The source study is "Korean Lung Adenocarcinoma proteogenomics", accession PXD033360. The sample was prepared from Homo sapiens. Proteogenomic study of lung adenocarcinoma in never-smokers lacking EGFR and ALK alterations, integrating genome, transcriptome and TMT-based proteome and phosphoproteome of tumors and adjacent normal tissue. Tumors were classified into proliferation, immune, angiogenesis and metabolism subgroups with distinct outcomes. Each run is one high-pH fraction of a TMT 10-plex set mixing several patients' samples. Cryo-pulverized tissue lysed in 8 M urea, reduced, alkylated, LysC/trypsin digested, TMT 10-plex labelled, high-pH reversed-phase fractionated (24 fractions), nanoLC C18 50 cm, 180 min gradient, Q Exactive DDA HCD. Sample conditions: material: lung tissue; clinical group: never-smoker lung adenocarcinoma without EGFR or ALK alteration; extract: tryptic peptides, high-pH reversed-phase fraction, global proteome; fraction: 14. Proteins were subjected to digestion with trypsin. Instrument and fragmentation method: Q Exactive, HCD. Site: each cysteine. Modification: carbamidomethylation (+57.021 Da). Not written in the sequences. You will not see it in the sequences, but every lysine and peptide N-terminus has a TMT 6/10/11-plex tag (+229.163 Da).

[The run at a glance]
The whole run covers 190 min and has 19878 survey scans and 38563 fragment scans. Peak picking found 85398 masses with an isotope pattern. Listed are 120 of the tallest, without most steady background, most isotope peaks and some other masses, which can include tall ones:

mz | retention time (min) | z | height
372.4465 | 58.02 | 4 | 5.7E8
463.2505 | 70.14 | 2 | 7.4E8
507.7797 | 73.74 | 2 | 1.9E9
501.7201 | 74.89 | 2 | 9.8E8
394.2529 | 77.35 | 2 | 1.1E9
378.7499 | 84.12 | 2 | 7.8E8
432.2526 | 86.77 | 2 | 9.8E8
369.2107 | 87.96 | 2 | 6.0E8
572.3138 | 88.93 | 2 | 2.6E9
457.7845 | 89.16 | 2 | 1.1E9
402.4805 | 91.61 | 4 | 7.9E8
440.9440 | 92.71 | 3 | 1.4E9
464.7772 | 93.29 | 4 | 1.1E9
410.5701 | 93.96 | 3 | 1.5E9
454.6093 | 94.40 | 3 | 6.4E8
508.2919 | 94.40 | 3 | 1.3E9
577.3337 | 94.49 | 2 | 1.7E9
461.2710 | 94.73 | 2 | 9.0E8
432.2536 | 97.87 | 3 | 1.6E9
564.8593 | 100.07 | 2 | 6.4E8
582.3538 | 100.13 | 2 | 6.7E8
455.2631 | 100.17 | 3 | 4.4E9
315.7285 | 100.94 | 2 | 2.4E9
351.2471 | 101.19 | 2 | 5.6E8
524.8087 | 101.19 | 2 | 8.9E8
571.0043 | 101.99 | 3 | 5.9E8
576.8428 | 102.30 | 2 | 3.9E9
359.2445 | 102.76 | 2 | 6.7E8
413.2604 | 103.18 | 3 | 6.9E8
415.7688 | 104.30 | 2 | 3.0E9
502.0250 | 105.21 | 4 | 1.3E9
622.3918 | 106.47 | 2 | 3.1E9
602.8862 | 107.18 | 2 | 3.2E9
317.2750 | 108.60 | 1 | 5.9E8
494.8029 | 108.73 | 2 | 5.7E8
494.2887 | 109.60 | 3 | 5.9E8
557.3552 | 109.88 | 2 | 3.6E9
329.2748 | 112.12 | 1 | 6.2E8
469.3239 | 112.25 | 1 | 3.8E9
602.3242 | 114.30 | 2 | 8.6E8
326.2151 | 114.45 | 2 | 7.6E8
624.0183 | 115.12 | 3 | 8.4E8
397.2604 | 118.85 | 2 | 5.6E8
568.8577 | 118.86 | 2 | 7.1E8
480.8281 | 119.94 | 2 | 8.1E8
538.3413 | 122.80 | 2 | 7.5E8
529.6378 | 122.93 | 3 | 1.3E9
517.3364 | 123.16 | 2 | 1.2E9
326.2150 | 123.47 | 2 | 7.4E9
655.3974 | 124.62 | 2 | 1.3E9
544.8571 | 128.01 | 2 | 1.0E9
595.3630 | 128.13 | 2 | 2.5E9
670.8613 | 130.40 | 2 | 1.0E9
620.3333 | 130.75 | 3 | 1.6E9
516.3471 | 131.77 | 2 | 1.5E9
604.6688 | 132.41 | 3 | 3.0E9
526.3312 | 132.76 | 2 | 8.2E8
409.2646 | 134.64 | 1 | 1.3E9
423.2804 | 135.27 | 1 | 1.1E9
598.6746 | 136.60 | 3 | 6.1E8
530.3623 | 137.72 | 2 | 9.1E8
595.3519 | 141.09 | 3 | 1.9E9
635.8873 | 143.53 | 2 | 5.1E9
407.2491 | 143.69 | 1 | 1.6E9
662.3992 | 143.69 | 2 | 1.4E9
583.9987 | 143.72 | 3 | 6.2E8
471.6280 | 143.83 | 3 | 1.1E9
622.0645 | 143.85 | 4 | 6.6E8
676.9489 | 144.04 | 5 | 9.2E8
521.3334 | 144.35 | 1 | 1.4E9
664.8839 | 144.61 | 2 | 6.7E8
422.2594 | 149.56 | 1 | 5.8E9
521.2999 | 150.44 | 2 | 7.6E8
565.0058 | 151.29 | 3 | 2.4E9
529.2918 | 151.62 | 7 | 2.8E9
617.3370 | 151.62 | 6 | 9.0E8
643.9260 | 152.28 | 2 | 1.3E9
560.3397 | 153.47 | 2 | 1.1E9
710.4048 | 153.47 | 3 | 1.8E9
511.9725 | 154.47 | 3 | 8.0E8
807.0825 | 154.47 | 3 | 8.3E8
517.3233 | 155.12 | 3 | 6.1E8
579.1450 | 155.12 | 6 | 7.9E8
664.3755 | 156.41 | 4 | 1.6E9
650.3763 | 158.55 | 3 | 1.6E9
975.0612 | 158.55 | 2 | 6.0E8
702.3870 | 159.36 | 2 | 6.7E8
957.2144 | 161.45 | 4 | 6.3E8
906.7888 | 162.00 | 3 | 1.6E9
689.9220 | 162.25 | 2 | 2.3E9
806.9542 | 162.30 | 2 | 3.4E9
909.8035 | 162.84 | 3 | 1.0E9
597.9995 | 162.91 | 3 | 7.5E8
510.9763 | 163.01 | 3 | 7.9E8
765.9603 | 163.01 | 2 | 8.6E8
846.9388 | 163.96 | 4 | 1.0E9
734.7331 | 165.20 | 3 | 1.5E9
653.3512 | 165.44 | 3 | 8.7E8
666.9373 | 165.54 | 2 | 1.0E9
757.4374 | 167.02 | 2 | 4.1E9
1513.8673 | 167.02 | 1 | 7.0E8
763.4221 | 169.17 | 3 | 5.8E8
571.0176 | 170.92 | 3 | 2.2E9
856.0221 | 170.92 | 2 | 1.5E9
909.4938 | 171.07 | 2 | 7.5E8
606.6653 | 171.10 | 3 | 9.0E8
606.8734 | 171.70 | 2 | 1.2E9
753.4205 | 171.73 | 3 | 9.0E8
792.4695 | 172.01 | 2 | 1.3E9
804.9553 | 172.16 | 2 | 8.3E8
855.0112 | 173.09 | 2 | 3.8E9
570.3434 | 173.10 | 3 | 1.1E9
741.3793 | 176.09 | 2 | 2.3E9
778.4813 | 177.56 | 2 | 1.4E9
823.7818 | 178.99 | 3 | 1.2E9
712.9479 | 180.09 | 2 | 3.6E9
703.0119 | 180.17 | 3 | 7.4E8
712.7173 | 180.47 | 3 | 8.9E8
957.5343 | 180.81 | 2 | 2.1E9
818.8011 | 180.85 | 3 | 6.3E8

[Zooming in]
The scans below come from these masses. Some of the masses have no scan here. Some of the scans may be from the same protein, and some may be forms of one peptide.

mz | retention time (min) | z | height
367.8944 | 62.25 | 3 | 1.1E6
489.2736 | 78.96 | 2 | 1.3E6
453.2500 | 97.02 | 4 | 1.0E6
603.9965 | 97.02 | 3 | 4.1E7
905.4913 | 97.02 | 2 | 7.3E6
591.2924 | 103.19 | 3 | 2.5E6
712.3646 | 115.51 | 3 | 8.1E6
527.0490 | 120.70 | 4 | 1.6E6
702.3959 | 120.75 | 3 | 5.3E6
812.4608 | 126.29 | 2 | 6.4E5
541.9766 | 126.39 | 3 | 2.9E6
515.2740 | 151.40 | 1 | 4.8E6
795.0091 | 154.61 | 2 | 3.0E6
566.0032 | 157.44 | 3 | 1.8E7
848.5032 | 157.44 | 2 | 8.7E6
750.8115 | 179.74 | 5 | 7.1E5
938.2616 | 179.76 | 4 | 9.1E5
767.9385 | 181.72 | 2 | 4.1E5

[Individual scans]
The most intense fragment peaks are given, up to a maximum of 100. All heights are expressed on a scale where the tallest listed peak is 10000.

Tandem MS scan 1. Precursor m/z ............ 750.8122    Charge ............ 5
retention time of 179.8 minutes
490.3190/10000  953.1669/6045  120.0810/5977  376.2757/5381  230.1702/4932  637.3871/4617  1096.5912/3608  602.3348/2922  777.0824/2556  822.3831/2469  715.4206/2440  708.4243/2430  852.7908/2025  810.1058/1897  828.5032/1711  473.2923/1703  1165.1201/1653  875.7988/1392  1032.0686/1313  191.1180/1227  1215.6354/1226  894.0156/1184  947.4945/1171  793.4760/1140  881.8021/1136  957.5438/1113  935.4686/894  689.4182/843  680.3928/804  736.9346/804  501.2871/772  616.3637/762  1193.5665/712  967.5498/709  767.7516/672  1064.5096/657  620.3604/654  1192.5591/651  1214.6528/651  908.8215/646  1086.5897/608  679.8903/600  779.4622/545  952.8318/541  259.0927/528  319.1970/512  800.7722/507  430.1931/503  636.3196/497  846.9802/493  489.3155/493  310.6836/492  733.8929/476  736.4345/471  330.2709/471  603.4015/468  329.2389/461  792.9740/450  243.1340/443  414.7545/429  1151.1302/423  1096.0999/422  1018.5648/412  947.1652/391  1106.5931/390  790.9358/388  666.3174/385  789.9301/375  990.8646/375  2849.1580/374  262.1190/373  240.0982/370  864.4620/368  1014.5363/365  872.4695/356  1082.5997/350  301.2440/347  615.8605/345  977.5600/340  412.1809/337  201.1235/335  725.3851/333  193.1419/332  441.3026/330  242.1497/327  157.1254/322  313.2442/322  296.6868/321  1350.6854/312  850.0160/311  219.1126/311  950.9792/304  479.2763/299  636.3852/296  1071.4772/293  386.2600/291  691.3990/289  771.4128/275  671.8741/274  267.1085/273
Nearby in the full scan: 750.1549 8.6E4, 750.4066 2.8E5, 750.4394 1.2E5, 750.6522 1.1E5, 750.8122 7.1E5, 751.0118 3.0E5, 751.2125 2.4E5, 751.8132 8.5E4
Peptide call: VGTDLLEEEITKFEEHVQSVDIAAFNK picked at isotope +1
Assignment confidence: firm, 98%
Other candidates: none
From: Elongation factor 1-delta (EEF1D, P29692)
Annotated peaks: 120.0810 immonium F | 191.1180 int. AF-CO | 219.1126 int. AF | 230.1702 cleaved tag | 243.1340 int. LE | 259.0927 int. EE | 262.1190 int. FN | 267.1085 int. EH | 301.2440 a1 | 310.6836 y3-NH3^2+ | 319.1970 y3^2+ | 329.2389 b1 | 376.2757 y1 | 386.2600 b2 | 430.1931 int. QSVD | 473.2923 y2-NH3 | 490.3190 y2 | 602.3348 b4 | 620.3604 y3-NH3 | 637.3871 y3 | 691.3990 y4-NH3 | 708.4243 y4 | 715.4206 b5 | 777.0824 b16^3+ | 779.4622 y5 | 810.1058 b17^3+ | 828.5032 b6 | 852.7908 b18^3+ | 881.8021 b19^3+ | 894.0156 b12^2+ | 953.1669 b21^3+ | 957.5438 b7 | 967.5498 b13^2+ | 990.8646 b22^3+ | 1014.5363 b23^3+ | 1032.0686 b14^2+ | 1086.5897 b8 | 1096.5912 b15^2+ | 1165.1201 b16^2+ | 1214.6528 b17^2+ | 1215.6354 b9

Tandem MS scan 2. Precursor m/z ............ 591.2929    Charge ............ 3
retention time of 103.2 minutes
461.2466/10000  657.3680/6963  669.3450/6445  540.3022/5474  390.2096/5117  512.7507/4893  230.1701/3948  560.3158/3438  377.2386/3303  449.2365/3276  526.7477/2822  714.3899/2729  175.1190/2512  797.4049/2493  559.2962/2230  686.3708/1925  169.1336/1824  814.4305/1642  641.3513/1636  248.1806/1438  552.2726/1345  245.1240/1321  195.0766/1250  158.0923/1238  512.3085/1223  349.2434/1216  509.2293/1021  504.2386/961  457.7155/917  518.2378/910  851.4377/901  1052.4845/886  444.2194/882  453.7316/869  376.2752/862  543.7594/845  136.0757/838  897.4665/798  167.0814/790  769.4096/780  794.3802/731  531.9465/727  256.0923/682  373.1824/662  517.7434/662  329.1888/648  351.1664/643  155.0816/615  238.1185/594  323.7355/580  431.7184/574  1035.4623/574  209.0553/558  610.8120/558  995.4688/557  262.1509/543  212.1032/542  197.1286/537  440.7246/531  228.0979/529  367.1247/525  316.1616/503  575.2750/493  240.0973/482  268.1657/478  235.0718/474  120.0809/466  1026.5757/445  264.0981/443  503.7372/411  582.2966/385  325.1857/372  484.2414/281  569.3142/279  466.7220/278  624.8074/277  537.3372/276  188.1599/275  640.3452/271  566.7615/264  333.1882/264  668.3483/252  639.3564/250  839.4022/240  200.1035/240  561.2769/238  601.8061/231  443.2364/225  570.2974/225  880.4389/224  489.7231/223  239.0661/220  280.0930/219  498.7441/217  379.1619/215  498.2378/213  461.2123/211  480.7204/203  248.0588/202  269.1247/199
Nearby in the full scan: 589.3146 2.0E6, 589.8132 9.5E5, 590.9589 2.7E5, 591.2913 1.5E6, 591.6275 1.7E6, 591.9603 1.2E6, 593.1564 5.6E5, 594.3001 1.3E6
Peptide call: FYEQM[Oxidation]NGPVAGASR
Assignment confidence: firm, 99%
Other candidates: none
From: Elongation factor 1-delta (EEF1D, P29692)
Annotated peaks: 120.0809 immonium F | 136.0757 immonium Y | 155.0816 int. GP | 158.0923 y1-NH3 | 169.1336 int. PV-CO | 175.1190 y1 | 197.1286 int. PV | 200.1035 int. AGA | 230.1701 cleaved tag | 245.1240 y2-NH3 | 262.1509 y2 | 268.1657 int. PVA | 269.1247 int. NGP | 316.1616 y3-NH3 | 325.1857 int. GPVA | 329.1888 y7^2+ | 333.1882 y3 | 349.2434 a1 | 373.1824 y4-NH3 | 377.2386 b1 | 390.2096 y4 | 443.2364 y5-H2O | 444.2194 y5-NH3 | 461.2466 y5 | 512.3085 a2 | 540.3022 b2 | 543.7594 y11-NH3^2+ | 552.2726 y11^2+ | 560.3158 y6 | 639.3564 y7-H2O | 640.3452 y7-NH3 | 641.3513 a3 | 657.3680 y7 | 669.3450 b3 | 714.3899 y8 | 769.4096 a4 | 797.4049 b4 | 880.4389 b5-CH4SO

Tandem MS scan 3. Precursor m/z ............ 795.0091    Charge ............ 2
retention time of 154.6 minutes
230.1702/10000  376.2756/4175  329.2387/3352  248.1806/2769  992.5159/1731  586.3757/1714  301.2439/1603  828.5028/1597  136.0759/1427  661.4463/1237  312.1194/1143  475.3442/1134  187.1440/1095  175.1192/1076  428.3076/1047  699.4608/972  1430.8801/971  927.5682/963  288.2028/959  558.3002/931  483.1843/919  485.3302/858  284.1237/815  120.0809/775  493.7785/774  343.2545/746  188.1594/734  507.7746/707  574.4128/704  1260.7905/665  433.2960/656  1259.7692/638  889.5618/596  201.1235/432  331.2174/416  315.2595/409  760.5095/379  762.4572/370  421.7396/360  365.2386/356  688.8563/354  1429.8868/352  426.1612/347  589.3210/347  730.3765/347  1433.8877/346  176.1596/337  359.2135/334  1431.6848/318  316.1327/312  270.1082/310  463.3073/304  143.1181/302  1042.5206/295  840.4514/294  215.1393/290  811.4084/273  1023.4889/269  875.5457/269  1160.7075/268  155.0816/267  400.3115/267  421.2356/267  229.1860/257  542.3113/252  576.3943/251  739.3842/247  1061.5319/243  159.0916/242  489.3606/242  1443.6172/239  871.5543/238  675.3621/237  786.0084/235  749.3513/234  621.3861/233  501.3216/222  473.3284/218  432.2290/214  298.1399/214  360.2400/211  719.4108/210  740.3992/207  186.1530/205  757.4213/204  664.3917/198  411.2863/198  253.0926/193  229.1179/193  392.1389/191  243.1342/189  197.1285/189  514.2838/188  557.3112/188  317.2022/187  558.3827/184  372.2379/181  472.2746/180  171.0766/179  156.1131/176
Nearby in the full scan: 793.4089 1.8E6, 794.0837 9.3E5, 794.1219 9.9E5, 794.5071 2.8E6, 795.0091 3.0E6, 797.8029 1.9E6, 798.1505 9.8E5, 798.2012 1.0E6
Peptide call: VVGTIEVSVVK picked at isotope +1
Assignment confidence: firm, 99%
Other candidates: none
From: Inositol polyphosphate 4-phosphatase type II (INPP4B, O15327)
Annotated peaks: 230.1702 cleaved tag | 301.2439 a1 | 329.2387 b1 | 376.2756 y1 | 400.3115 a2 | 428.3076 b2 | 475.3442 y2 | 485.3302 b3 | 558.3827 a4 | 574.4128 y3 | 586.3757 b4 | 621.3861 y10-H2O^2+ | 661.4463 y4 | 699.4608 b5 | 760.5095 y5 | 828.5028 b6 | 889.5618 y6 | 927.5682 b7 | 1160.7075 y9 | 1259.7692 y10

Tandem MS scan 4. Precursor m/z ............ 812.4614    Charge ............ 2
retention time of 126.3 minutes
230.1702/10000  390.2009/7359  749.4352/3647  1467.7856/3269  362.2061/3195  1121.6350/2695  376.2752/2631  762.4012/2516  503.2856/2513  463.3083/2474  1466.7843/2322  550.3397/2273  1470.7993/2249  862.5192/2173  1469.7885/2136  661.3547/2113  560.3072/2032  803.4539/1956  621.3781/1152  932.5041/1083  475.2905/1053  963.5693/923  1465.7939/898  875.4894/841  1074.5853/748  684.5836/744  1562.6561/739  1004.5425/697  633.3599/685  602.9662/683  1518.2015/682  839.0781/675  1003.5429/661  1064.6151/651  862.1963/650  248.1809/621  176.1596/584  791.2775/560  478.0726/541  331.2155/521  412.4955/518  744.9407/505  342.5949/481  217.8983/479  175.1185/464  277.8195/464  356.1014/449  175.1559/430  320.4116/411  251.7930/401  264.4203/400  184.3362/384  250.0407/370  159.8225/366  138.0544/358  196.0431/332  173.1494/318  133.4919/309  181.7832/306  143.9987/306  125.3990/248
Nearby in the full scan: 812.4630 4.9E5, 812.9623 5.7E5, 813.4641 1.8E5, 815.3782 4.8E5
Peptide call: CIGTTLGAASSK
Assignment confidence: firm, 99%
Other candidates: none
From: Maestro heat-like repeat-containing protein family member 1 (MROH1, Q8NDA8)
Annotated peaks: 230.1702 cleaved tag | 362.2061 a1 | 376.2752 y1 | 390.2009 b1 | 463.3083 y2 | 475.2905 a2 | 503.2856 b2 | 550.3397 y3 | 560.3072 b3 | 621.3781 y4 | 633.3599 a4 | 661.3547 b4 | 749.4352 y6 | 762.4012 b5 | 803.4539 prec-H2O^2+ | 862.5192 y7 | 875.4894 b6 | 932.5041 b7 | 963.5693 y8 | 1003.5429 b8 | 1004.5425 b8 iso1 | 1064.6151 y9 | 1074.5853 b9 | 1121.6350 y10

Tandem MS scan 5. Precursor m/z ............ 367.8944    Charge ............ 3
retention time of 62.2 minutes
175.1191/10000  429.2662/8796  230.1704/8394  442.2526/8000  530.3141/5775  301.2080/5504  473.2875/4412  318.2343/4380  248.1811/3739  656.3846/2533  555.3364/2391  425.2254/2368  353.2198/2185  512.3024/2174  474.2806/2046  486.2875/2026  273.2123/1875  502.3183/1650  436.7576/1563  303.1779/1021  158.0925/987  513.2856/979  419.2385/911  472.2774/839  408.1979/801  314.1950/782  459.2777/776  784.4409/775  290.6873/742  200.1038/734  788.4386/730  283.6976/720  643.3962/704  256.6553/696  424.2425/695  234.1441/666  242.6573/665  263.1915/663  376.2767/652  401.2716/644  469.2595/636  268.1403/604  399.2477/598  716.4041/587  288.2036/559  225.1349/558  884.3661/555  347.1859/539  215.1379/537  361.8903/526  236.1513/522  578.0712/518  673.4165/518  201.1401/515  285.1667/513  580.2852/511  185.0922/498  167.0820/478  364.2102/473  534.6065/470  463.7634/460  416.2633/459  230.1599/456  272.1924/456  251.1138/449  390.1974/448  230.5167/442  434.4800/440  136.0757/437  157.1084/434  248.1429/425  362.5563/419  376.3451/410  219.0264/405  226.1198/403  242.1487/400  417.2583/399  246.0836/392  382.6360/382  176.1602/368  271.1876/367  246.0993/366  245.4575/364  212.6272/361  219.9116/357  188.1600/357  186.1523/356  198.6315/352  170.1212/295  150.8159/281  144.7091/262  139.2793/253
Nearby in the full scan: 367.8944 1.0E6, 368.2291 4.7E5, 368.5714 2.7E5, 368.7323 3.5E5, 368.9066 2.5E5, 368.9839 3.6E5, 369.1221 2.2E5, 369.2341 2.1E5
Peptide call: AQTIQRR
Assignment confidence: tentative, 55%
Other candidates: something unlisted [tentative, 45%]
From: [F-actin]-monooxygenase MICAL1 (MICAL1, Q8TDZ2), if the peptide is right
Annotated peaks: 157.1084 y1-H2O | 158.0925 y1-NH3 | 175.1191 y1 | 215.1379 int. TI | 230.1704 cleaved tag | 242.1487 int. IQ | 273.2123 a1 | 285.1667 int. QR | 301.2080 b1 | 314.1950 y2-NH3 | 361.8903 prec-H2O^3+ | 401.2716 a2 | 429.2662 b2 | 442.2526 y3-NH3 | 459.2777 y3 | 502.3183 a3 | 512.3024 b3-H2O | 513.2856 b3-NH3 | 530.3141 b3 | 555.3364 y4-NH3 | 643.3962 b4 | 656.3846 y5-NH3 | 673.4165 y5 | 784.4409 y6-NH3

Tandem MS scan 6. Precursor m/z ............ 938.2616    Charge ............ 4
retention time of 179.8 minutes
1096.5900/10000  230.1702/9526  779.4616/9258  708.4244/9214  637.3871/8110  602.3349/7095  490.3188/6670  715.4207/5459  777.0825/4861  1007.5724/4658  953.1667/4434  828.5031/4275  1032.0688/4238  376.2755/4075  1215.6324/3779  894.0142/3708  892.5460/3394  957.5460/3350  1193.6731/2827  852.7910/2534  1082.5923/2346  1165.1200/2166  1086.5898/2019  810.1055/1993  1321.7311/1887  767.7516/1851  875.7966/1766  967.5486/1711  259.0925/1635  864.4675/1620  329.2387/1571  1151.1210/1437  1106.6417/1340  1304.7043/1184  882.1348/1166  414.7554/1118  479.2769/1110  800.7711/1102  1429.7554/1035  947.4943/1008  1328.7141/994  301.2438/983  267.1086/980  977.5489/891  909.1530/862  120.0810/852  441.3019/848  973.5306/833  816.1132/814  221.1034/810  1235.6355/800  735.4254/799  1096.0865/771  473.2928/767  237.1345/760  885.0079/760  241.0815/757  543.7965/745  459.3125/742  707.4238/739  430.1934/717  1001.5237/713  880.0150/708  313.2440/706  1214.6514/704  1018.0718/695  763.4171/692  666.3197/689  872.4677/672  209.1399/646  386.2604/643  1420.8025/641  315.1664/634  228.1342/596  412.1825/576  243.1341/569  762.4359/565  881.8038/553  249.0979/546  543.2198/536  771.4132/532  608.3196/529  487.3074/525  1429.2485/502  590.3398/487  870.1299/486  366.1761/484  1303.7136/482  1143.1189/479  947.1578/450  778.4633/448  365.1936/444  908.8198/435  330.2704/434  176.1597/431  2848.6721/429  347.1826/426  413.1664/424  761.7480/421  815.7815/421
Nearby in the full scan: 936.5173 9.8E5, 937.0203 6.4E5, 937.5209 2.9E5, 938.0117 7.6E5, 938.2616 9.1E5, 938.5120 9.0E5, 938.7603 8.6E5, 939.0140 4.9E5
Peptide call: VGTDLLEEEITKFEEHVQSVDIAAFNK picked at isotope +1
Assignment confidence: firm, 99%
Other candidates: none
From: Elongation factor 1-delta (EEF1D, P29692)
Annotated peaks: 120.0810 immonium F | 209.1399 int. HV-CO | 228.1342 int. VQ | 230.1702 cleaved tag | 237.1345 int. HV | 241.0815 int. EE-H2O | 243.1341 int. LE | 249.0979 int. EH-H2O | 259.0925 int. EE | 267.1086 int. EH | 301.2438 a1 | 315.1664 int. VQS | 329.2387 b1 | 365.1936 int. HVQ | 366.1761 int. EHV | 376.2755 y1 | 386.2604 b2 | 430.1934 int. QSVD | 459.3125 a3 | 473.2928 y2-NH3 | 487.3074 b3 | 490.3188 y2 | 543.2198 int. FEEH | 602.3349 b4 | 637.3871 y3 | 708.4244 y4 | 715.4207 b5 | 735.4254 int. TKFE | 762.4359 y5-NH3 | 763.4171 int. KFEE | 777.0825 b16^3+ | 779.4616 y5 | 810.1055 b17^3+ | 828.5031 b6 | 852.7910 b18^3+ | 881.8038 b19^3+ | 882.1348 b19^3+ iso1 | 885.0079 b12-H2O^2+ | 892.5460 y6 | 894.0142 b12^2+ | 953.1667 b21^3+ | 957.5460 b7 | 967.5486 b13^2+ | 1007.5724 y7 | 1032.0688 b14^2+ | 1086.5898 b8 | 1096.5900 b15^2+ | 1106.6417 y8 | 1165.1200 b16^2+ | 1193.6731 y9 | 1214.6514 b17^2+ | 1215.6324 b9 | 1303.7136 y10-H2O | 1304.7043 y10-NH3 | 1321.7311 y10 | 1328.7141 b10 | 1420.8025 y11 | 1429.2485 b21^2+ | 1429.7554 b11

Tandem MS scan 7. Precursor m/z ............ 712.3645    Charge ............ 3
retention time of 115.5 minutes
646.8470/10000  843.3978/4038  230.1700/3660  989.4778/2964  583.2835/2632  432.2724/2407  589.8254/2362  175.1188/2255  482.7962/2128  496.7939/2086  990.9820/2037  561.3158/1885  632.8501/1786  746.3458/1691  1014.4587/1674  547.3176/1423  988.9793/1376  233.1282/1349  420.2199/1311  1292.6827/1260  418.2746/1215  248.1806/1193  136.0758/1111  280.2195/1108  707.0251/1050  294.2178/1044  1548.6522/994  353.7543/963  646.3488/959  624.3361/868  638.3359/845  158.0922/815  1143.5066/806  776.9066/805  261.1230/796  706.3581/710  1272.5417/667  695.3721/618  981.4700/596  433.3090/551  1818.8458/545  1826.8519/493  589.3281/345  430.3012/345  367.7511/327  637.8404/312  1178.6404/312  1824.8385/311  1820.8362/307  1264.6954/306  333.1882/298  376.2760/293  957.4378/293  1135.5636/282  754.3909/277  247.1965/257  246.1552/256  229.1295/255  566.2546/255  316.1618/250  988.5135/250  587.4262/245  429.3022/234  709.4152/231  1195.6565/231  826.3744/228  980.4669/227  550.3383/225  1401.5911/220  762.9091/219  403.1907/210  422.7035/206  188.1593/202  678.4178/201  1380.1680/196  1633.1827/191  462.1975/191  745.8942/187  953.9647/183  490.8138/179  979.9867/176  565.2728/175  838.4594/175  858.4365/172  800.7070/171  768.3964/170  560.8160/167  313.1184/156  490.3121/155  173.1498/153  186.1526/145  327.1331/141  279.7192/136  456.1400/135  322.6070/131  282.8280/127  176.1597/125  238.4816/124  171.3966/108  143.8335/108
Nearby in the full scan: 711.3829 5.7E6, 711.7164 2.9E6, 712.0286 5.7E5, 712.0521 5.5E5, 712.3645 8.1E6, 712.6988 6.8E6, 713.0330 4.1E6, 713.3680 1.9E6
Peptide call: KFEEEGNPYYSSAR
Assignment confidence: firm, 99%
Other candidates: none
From: Methylcrotonoyl-CoA carboxylase beta chain, mitochondrial (MCCC2, Q9HCC0)
Annotated peaks: 136.0758 immonium Y | 158.0922 y1-NH3 | 175.1188 y1 | 229.1295 y2-NH3 | 230.1700 cleaved tag | 233.1282 int. PY-CO | 246.1552 y2 | 261.1230 int. PY | 294.2178 b1^2+ | 316.1618 y3-NH3 | 327.1331 int. YY | 333.1882 y3 | 367.7511 b2^2+ | 403.1907 y4-NH3 | 420.2199 y4 | 432.2724 b3^2+ | 496.7939 b4^2+ | 561.3158 b5^2+ | 565.2728 y5-H2O | 566.2546 y5-NH3 | 583.2835 y5 | 587.4262 b1 | 589.8254 b6^2+ | 637.8404 b7-H2O^2+ | 638.3359 b7-NH3^2+ | 646.8470 b7^2+ | 695.3721 b8^2+ | 706.3581 prec-H2O^3+ | 746.3458 y6 | 768.3964 b9-NH3^2+ | 776.9066 b9^2+ | 826.3744 y7-NH3 | 843.3978 y7 | 858.4365 b10^2+ | 957.4378 y8 | 1014.4587 y9 | 1143.5066 y10 | 1178.6404 b6 | 1264.6954 a7 | 1272.5417 y11 | 1292.6827 b7 | 1401.5911 y12 | 1548.6522 y13

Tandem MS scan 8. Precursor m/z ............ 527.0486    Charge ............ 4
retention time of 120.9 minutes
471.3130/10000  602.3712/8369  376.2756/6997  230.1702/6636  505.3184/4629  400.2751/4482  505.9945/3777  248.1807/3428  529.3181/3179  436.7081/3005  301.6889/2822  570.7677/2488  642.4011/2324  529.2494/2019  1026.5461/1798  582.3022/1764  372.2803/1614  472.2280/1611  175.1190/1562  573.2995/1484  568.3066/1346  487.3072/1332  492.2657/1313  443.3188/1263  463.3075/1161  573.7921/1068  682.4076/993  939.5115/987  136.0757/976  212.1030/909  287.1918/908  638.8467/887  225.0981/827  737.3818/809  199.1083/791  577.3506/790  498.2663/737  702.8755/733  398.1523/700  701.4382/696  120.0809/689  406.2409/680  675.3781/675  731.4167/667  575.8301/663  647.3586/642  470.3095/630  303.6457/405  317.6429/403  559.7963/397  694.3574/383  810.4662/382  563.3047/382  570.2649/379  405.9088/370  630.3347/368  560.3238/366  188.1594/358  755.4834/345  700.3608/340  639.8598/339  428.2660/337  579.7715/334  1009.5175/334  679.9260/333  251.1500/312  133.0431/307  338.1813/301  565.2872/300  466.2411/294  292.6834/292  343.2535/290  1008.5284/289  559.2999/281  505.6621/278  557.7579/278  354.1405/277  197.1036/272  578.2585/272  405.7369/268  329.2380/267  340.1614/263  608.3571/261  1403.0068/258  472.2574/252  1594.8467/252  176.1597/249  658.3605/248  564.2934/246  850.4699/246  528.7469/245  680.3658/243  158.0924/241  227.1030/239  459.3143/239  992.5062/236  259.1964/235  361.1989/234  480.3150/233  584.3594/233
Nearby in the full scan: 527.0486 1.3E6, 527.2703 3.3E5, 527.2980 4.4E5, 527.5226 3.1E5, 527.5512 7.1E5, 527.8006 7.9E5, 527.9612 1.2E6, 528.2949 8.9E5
Peptide call: GLAPNQESHLQVPEK
Assignment confidence: firm, 99%
Other candidates: none
From: Transforming acidic coiled-coil-containing protein 2 (TACC2, O95359)
Annotated peaks: 197.1036 int. SH-CO | 199.1083 int. PE-CO | 212.1030 int. PN | 225.0981 int. SH | 227.1030 int. PE | 230.1702 cleaved tag | 251.1500 int. HL | 259.1964 a1 | 287.1918 b1 | 292.6834 y3-H2O^2+ | 301.6889 y3^2+ | 338.1813 int. SHL | 340.1614 int. PNQ | 354.1405 int. ESH | 372.2803 a2 | 376.2756 y1 | 400.2751 b2 | 443.3188 a3 | 466.2411 int. SHLQ | 471.3130 b3 | 487.3072 y2-H2O | 505.3184 y2 | 573.2995 b9-H2O^2+ | 573.7921 b9-NH3^2+ | 582.3022 b9^2+ | 584.3594 y3-H2O | 602.3712 y3 | 630.3347 b10-NH3^2+ | 638.8467 b10^2+ | 682.4076 b5 | 694.3574 b11-NH3^2+ | 701.4382 y4 | 702.8755 b11^2+ | 810.4662 b6 | 939.5115 b7 | 1008.5284 b8-H2O | 1009.5175 b8-NH3 | 1026.5461 b8

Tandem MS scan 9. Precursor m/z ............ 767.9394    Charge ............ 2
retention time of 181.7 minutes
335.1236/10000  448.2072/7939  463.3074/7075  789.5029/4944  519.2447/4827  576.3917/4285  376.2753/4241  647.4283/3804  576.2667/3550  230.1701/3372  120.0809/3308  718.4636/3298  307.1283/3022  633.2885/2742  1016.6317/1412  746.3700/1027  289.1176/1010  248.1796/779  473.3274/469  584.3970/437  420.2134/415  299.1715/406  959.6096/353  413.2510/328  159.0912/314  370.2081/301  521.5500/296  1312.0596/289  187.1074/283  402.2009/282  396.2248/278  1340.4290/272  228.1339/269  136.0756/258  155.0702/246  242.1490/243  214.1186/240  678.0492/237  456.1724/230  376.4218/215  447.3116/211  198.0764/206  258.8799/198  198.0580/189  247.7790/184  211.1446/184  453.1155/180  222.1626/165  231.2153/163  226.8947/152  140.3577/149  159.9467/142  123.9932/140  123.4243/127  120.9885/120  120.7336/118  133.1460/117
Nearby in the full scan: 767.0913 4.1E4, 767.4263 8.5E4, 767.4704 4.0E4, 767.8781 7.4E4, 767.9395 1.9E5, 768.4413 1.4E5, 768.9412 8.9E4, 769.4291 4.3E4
Peptide call: unassigned

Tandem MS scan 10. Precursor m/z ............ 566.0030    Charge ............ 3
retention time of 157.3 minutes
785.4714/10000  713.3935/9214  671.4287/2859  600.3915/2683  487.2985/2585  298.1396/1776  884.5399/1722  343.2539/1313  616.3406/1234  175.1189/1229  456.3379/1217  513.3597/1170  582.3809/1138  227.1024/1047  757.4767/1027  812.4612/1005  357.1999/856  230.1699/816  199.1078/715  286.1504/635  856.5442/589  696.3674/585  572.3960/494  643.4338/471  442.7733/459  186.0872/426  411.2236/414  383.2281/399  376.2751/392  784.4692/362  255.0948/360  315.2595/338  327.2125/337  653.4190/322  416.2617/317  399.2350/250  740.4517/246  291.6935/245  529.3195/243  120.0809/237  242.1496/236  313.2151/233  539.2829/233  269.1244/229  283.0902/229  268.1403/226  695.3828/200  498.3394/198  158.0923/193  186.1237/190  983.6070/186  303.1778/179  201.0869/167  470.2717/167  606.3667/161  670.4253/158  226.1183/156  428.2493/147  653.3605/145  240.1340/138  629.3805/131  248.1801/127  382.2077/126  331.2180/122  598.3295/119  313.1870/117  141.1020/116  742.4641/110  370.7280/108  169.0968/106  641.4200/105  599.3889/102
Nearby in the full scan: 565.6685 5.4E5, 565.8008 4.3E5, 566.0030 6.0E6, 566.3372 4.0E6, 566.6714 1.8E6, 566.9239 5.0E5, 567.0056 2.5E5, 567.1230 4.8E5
Peptide call: LLGSANVVPEALQR
Assignment confidence: firm, 99%
Other candidates: none
From: [F-actin]-monooxygenase MICAL1 (MICAL1, Q8TDZ2)
Annotated peaks: 158.0923 y1-NH3 | 175.1189 y1 | 186.0872 int. AN | 199.1078 int. PE-CO | 201.0869 int. EA | 227.1024 int. PE | 230.1699 cleaved tag | 242.1496 int. LQ | 286.1504 y2-NH3 | 298.1396 int. PEA | 303.1778 y2 | 313.1870 int. NVV | 315.2595 a1 | 343.2539 b1 | 357.1999 y6^2+ | 399.2350 y3-NH3 | 411.2236 int. PEAL | 416.2617 y3 | 456.3379 b2 | 470.2717 y4-NH3 | 487.2985 y4 | 513.3597 b3 | 539.2829 int. PEALQ | 572.3960 a4 | 582.3809 b4-H2O | 598.3295 y5-H2O | 600.3915 b4 | 616.3406 y5 | 643.4338 a5 | 653.4190 b5-H2O | 671.4287 b5 | 695.3828 y6-H2O | 696.3674 y6-NH3 | 713.3935 y6 | 757.4767 a6 | 785.4714 b6 | 812.4612 y7 | 856.5442 a7 | 884.5399 b7 | 983.6070 b8

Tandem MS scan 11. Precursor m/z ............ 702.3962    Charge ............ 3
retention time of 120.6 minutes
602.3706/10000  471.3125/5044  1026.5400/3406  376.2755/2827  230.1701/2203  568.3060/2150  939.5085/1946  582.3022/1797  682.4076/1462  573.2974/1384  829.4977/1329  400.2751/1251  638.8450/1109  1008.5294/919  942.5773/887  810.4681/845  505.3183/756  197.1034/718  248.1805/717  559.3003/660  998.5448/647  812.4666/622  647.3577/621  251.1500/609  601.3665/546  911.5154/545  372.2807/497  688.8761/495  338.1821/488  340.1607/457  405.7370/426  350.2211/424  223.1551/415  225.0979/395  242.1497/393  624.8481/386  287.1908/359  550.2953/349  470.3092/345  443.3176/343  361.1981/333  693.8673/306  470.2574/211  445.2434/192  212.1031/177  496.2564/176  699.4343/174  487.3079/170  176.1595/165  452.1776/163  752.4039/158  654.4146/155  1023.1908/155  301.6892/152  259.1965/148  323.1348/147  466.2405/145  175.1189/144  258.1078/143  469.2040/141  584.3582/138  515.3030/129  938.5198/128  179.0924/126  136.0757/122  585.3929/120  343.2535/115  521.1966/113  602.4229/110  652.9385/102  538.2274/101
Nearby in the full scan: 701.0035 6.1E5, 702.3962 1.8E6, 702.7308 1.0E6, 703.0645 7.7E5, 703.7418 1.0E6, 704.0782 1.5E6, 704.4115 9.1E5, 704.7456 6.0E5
Same neutral mass as scan 8, in a different charge state and at about the same time. Shared peaks include scan 8's b7, b8, b9^2+, b10^2+, y1, y2, y3 and y3^2+.
Peptide call: GLAPNQESHLQVPEK
Assignment confidence: firm, 99%
Other candidates: none
From: Transforming acidic coiled-coil-containing protein 2 (TACC2, O95359)
Annotated peaks: 197.1034 int. SH-CO | 212.1031 int. PN | 223.1551 int. HL-CO | 225.0979 int. SH | 230.1701 cleaved tag | 242.1497 int. LQ | 251.1500 int. HL | 258.1078 int. QE | 259.1965 a1 | 287.1908 b1 | 301.6892 y3^2+ | 338.1821 int. SHL | 340.1607 int. PNQ | 372.2807 a2 | 376.2755 y1 | 400.2751 b2 | 443.3176 a3 | 466.2405 int. SHLQ | 469.2040 int. PNQE | 471.3125 b3 | 487.3079 y2-H2O | 505.3183 y2 | 573.2974 b9-H2O^2+ | 582.3022 b9^2+ | 584.3582 y3-H2O | 602.3706 y3 | 638.8450 b10^2+ | 654.4146 a5 | 682.4076 b5 | 693.8673 b11-H2O^2+ | 752.4039 b12^2+ | 810.4681 b6 | 812.4666 y5-NH3 | 829.4977 y5 | 911.5154 a7 | 939.5085 b7 | 942.5773 y6 | 998.5448 a8 | 1008.5294 b8-H2O | 1026.5400 b8

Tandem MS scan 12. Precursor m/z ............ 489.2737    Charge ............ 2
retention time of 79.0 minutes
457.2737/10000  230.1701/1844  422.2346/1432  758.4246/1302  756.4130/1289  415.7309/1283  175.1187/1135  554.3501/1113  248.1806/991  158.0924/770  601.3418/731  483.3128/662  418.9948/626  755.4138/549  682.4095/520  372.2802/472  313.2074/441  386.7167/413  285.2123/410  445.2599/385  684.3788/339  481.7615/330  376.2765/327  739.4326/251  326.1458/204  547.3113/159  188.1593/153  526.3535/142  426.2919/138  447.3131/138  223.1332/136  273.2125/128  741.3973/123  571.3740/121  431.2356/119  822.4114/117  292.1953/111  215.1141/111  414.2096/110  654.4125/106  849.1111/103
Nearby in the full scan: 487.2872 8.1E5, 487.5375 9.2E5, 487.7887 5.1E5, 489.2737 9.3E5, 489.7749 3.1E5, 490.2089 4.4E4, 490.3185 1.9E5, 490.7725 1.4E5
Peptide call: M[Oxidation]LGAQGR
Assignment confidence: good, 90%
Other candidates: none
From: Cytosolic Fe-S cluster assembly factor NUBP2 (NUBP2, Q9Y5Y2)
Annotated peaks: 158.0924 y1-NH3 | 175.1187 y1 | 215.1141 y2-NH3 | 230.1701 cleaved tag | 414.2096 y4-NH3 | 426.2919 b2-CH4SO | 431.2356 y4 | 457.2737 prec-CH4SO^2+ | 483.3128 b3-CH4SO | 547.3113 b3 | 554.3501 b4-CH4SO | 601.3418 y6 | 682.4095 b5-CH4SO | 739.4326 b6-CH4SO

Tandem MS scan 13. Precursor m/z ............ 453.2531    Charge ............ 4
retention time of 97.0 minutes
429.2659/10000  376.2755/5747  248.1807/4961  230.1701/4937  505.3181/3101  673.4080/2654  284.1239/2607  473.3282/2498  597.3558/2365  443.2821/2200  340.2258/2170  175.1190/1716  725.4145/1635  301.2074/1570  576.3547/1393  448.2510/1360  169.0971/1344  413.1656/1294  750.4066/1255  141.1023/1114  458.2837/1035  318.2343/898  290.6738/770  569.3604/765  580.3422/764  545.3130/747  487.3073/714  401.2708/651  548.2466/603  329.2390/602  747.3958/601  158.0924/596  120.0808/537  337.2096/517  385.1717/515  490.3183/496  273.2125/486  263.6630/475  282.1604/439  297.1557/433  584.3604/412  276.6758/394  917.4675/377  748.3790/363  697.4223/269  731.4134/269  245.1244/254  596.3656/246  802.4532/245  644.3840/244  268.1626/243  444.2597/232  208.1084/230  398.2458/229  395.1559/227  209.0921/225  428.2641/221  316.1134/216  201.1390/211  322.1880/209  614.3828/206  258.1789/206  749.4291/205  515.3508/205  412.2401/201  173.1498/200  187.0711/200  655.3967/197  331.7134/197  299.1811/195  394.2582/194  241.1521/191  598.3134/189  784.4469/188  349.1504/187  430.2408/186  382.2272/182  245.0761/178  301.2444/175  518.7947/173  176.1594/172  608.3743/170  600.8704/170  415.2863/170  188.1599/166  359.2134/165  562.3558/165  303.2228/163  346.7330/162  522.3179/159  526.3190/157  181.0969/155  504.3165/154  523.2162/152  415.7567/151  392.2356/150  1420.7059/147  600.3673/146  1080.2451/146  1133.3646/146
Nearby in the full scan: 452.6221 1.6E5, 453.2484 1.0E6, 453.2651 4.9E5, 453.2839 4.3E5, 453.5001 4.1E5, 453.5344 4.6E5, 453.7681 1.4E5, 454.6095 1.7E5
Peptide call: AQPAQPADEPAEK
Assignment confidence: good, 90%
Other candidates: none
From: Proteasome subunit alpha type-1 (PSMA1, P25786)
Annotated peaks: 141.1023 int. PA-CO | 169.0971 int. PA | 187.0711 int. AD | 230.1701 cleaved tag | 245.0761 int. DE | 273.2125 a1 | 284.1239 int. PAD | 297.1557 int. QPA | 301.2074 b1 | 316.1134 int. ADE | 337.2096 y4^2+ | 376.2755 y1 | 401.2708 a2 | 412.2401 b2-NH3 | 413.1656 int. PADE | 429.2659 b2 | 487.3073 y2-H2O | 505.3181 y2 | 526.3190 b3 | 569.3604 a4 | 576.3547 y3 | 597.3558 b4 | 598.3134 y9-H2O^2+ | 655.3967 y4-H2O | 673.4080 y4 | 697.4223 a5 | 725.4145 b5 | 784.4469 y5-H2O | 802.4532 y5

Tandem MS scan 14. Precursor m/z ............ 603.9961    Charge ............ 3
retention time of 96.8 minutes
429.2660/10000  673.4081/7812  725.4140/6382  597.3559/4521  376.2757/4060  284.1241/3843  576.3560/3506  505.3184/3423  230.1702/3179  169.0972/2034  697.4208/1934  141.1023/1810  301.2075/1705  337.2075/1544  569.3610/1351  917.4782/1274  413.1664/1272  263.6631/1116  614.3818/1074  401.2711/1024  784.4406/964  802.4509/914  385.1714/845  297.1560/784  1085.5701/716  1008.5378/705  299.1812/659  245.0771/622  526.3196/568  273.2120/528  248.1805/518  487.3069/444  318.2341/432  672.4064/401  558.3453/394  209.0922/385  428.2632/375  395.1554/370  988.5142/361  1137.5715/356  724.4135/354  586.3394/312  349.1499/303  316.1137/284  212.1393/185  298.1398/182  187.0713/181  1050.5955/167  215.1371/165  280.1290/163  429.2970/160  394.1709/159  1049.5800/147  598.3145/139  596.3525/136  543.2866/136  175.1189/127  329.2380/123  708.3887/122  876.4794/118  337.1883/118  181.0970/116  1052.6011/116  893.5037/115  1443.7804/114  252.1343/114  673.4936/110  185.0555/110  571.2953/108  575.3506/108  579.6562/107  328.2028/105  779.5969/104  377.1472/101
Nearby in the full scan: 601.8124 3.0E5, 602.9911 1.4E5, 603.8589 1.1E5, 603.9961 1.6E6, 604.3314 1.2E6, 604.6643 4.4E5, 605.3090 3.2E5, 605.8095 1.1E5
Same neutral mass as scan 13, in a different charge state and at about the same time. Recurring here: scan 13's b4, b5, y1, y2, y3, y4, y4^2+ and y5.
Peptide call: AQPAQPADEPAEK
Assignment confidence: firm, 99%
Other candidates: none
From: Proteasome subunit alpha type-1 (PSMA1, P25786)
Annotated peaks: 141.1023 int. PA-CO | 169.0972 int. PA | 187.0713 int. AD | 230.1702 cleaved tag | 245.0771 int. DE | 273.2120 a1 | 280.1290 int. EPA-H2O | 284.1241 int. PAD | 297.1560 int. QPA | 298.1398 int. EPA | 301.2075 b1 | 316.1137 int. ADE | 328.2028 y4-H2O^2+ | 337.2075 y4^2+ | 376.2757 y1 | 401.2711 a2 | 413.1664 int. PADE | 429.2660 b2 | 487.3069 y2-H2O | 505.3184 y2 | 526.3196 b3 | 543.2866 y8^2+ | 558.3453 y3-H2O | 569.3610 a4 | 576.3560 y3 | 597.3559 b4 | 673.4081 y4 | 697.4208 a5 | 708.3887 b5-NH3 | 725.4140 b5 | 784.4406 y5-H2O | 802.4509 y5 | 876.4794 b7-NH3 | 893.5037 b7 | 917.4782 y6 | 988.5142 y7 | 1008.5378 b8 | 1085.5701 y8 | 1137.5715 b9

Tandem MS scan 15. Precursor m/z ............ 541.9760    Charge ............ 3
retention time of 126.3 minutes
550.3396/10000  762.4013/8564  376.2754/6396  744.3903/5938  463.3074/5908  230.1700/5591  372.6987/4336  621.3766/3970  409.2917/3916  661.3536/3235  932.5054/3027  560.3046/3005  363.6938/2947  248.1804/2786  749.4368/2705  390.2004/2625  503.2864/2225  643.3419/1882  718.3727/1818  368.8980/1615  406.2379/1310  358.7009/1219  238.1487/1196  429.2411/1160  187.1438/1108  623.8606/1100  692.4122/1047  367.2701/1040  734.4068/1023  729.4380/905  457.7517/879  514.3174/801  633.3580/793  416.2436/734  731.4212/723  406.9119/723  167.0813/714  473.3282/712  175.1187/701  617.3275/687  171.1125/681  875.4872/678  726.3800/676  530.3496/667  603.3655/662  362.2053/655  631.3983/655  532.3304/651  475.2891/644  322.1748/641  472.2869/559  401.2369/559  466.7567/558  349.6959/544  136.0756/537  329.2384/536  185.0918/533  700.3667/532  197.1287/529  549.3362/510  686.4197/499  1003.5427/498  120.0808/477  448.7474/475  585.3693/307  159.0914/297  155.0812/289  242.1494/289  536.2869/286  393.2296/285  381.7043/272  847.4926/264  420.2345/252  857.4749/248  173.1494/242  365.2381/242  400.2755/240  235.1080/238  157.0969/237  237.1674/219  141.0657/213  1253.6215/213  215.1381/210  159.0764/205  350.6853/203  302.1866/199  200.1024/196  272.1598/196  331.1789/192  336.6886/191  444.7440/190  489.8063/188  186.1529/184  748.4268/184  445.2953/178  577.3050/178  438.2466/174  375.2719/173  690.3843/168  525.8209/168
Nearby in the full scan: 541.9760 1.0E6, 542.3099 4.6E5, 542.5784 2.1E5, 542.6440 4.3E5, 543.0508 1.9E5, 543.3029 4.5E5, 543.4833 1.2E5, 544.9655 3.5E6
Same neutral mass as scan 4, in a different charge state and at about the same time. Shared peaks include that scan's b6, b7, b8, y1, y2, y3, y4 and y6.
Peptide call: CIGTTLGAASSK
Assignment confidence: firm, 99%
Other candidates: none
From: Maestro heat-like repeat-containing protein family member 1 (MROH1, Q8NDA8)
Annotated peaks: 141.0657 int. GT-H2O | 159.0764 int. GT | 171.1125 int. IG | 187.1438 int. TL-CO | 197.1287 int. TL-H2O | 200.1024 int. GAA | 215.1381 int. TL | 230.1700 cleaved tag | 242.1494 int. LGA | 272.1598 int. IGT | 302.1866 y4-H2O^2+ | 362.2053 a1 | 376.2754 y1 | 390.2004 b1 | 445.2953 y2-H2O | 463.3074 y2 | 475.2891 a2 | 503.2864 b2 | 532.3304 y3-H2O | 550.3396 y3 | 560.3046 b3 | 603.3655 y4-H2O | 621.3766 y4 | 633.3580 a4 | 643.3419 b4-H2O | 661.3536 b4 | 692.4122 y5 | 731.4212 y6-H2O | 734.4068 a5 | 744.3903 b5-H2O | 749.4368 y6 | 762.4013 b5 | 847.4926 a6 | 857.4749 b6-H2O | 875.4872 b6 | 932.5054 b7 | 1003.5427 b8

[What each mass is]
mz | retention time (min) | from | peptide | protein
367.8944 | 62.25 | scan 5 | AQTIQRR (uncertain) | MICAL1, if the peptide is right
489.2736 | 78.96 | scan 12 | M[Oxidation]LGAQGR | NUBP2
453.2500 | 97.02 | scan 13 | AQPAQPADEPAEK | PSMA1
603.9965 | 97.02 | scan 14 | AQPAQPADEPAEK | PSMA1
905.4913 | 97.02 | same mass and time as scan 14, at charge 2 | AQPAQPADEPAEK | PSMA1
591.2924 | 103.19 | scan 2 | FYEQM[Oxidation]NGPVAGASR | EEF1D
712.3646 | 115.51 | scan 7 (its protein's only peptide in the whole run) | KFEEEGNPYYSSAR | MCCC2 (rests on one peptide)
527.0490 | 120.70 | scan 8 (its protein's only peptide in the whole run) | GLAPNQESHLQVPEK | TACC2 (rests on one peptide)
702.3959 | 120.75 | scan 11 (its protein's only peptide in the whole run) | GLAPNQESHLQVPEK | TACC2 (rests on one peptide)
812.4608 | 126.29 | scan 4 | CIGTTLGAASSK | MROH1
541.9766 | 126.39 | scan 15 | CIGTTLGAASSK | MROH1
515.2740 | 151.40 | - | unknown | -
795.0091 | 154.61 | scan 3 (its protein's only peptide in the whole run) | VVGTIEVSVVK picked at isotope +1 | INPP4B (rests on one peptide)
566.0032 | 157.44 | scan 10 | LLGSANVVPEALQR | MICAL1
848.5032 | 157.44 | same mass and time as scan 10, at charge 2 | LLGSANVVPEALQR | MICAL1
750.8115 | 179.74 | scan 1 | VGTDLLEEEITKFEEHVQSVDIAAFNK picked at isotope +1 | EEF1D
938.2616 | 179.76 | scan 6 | VGTDLLEEEITKFEEHVQSVDIAAFNK picked at isotope +1 | EEF1D
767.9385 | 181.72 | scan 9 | unknown | -

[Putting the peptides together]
- Scans 1, 2 and 6: 2 peptides of Elongation factor 1-delta (EEF1D, P29692). These scans cover residues 25-38 and 254-280 of its 281 residues.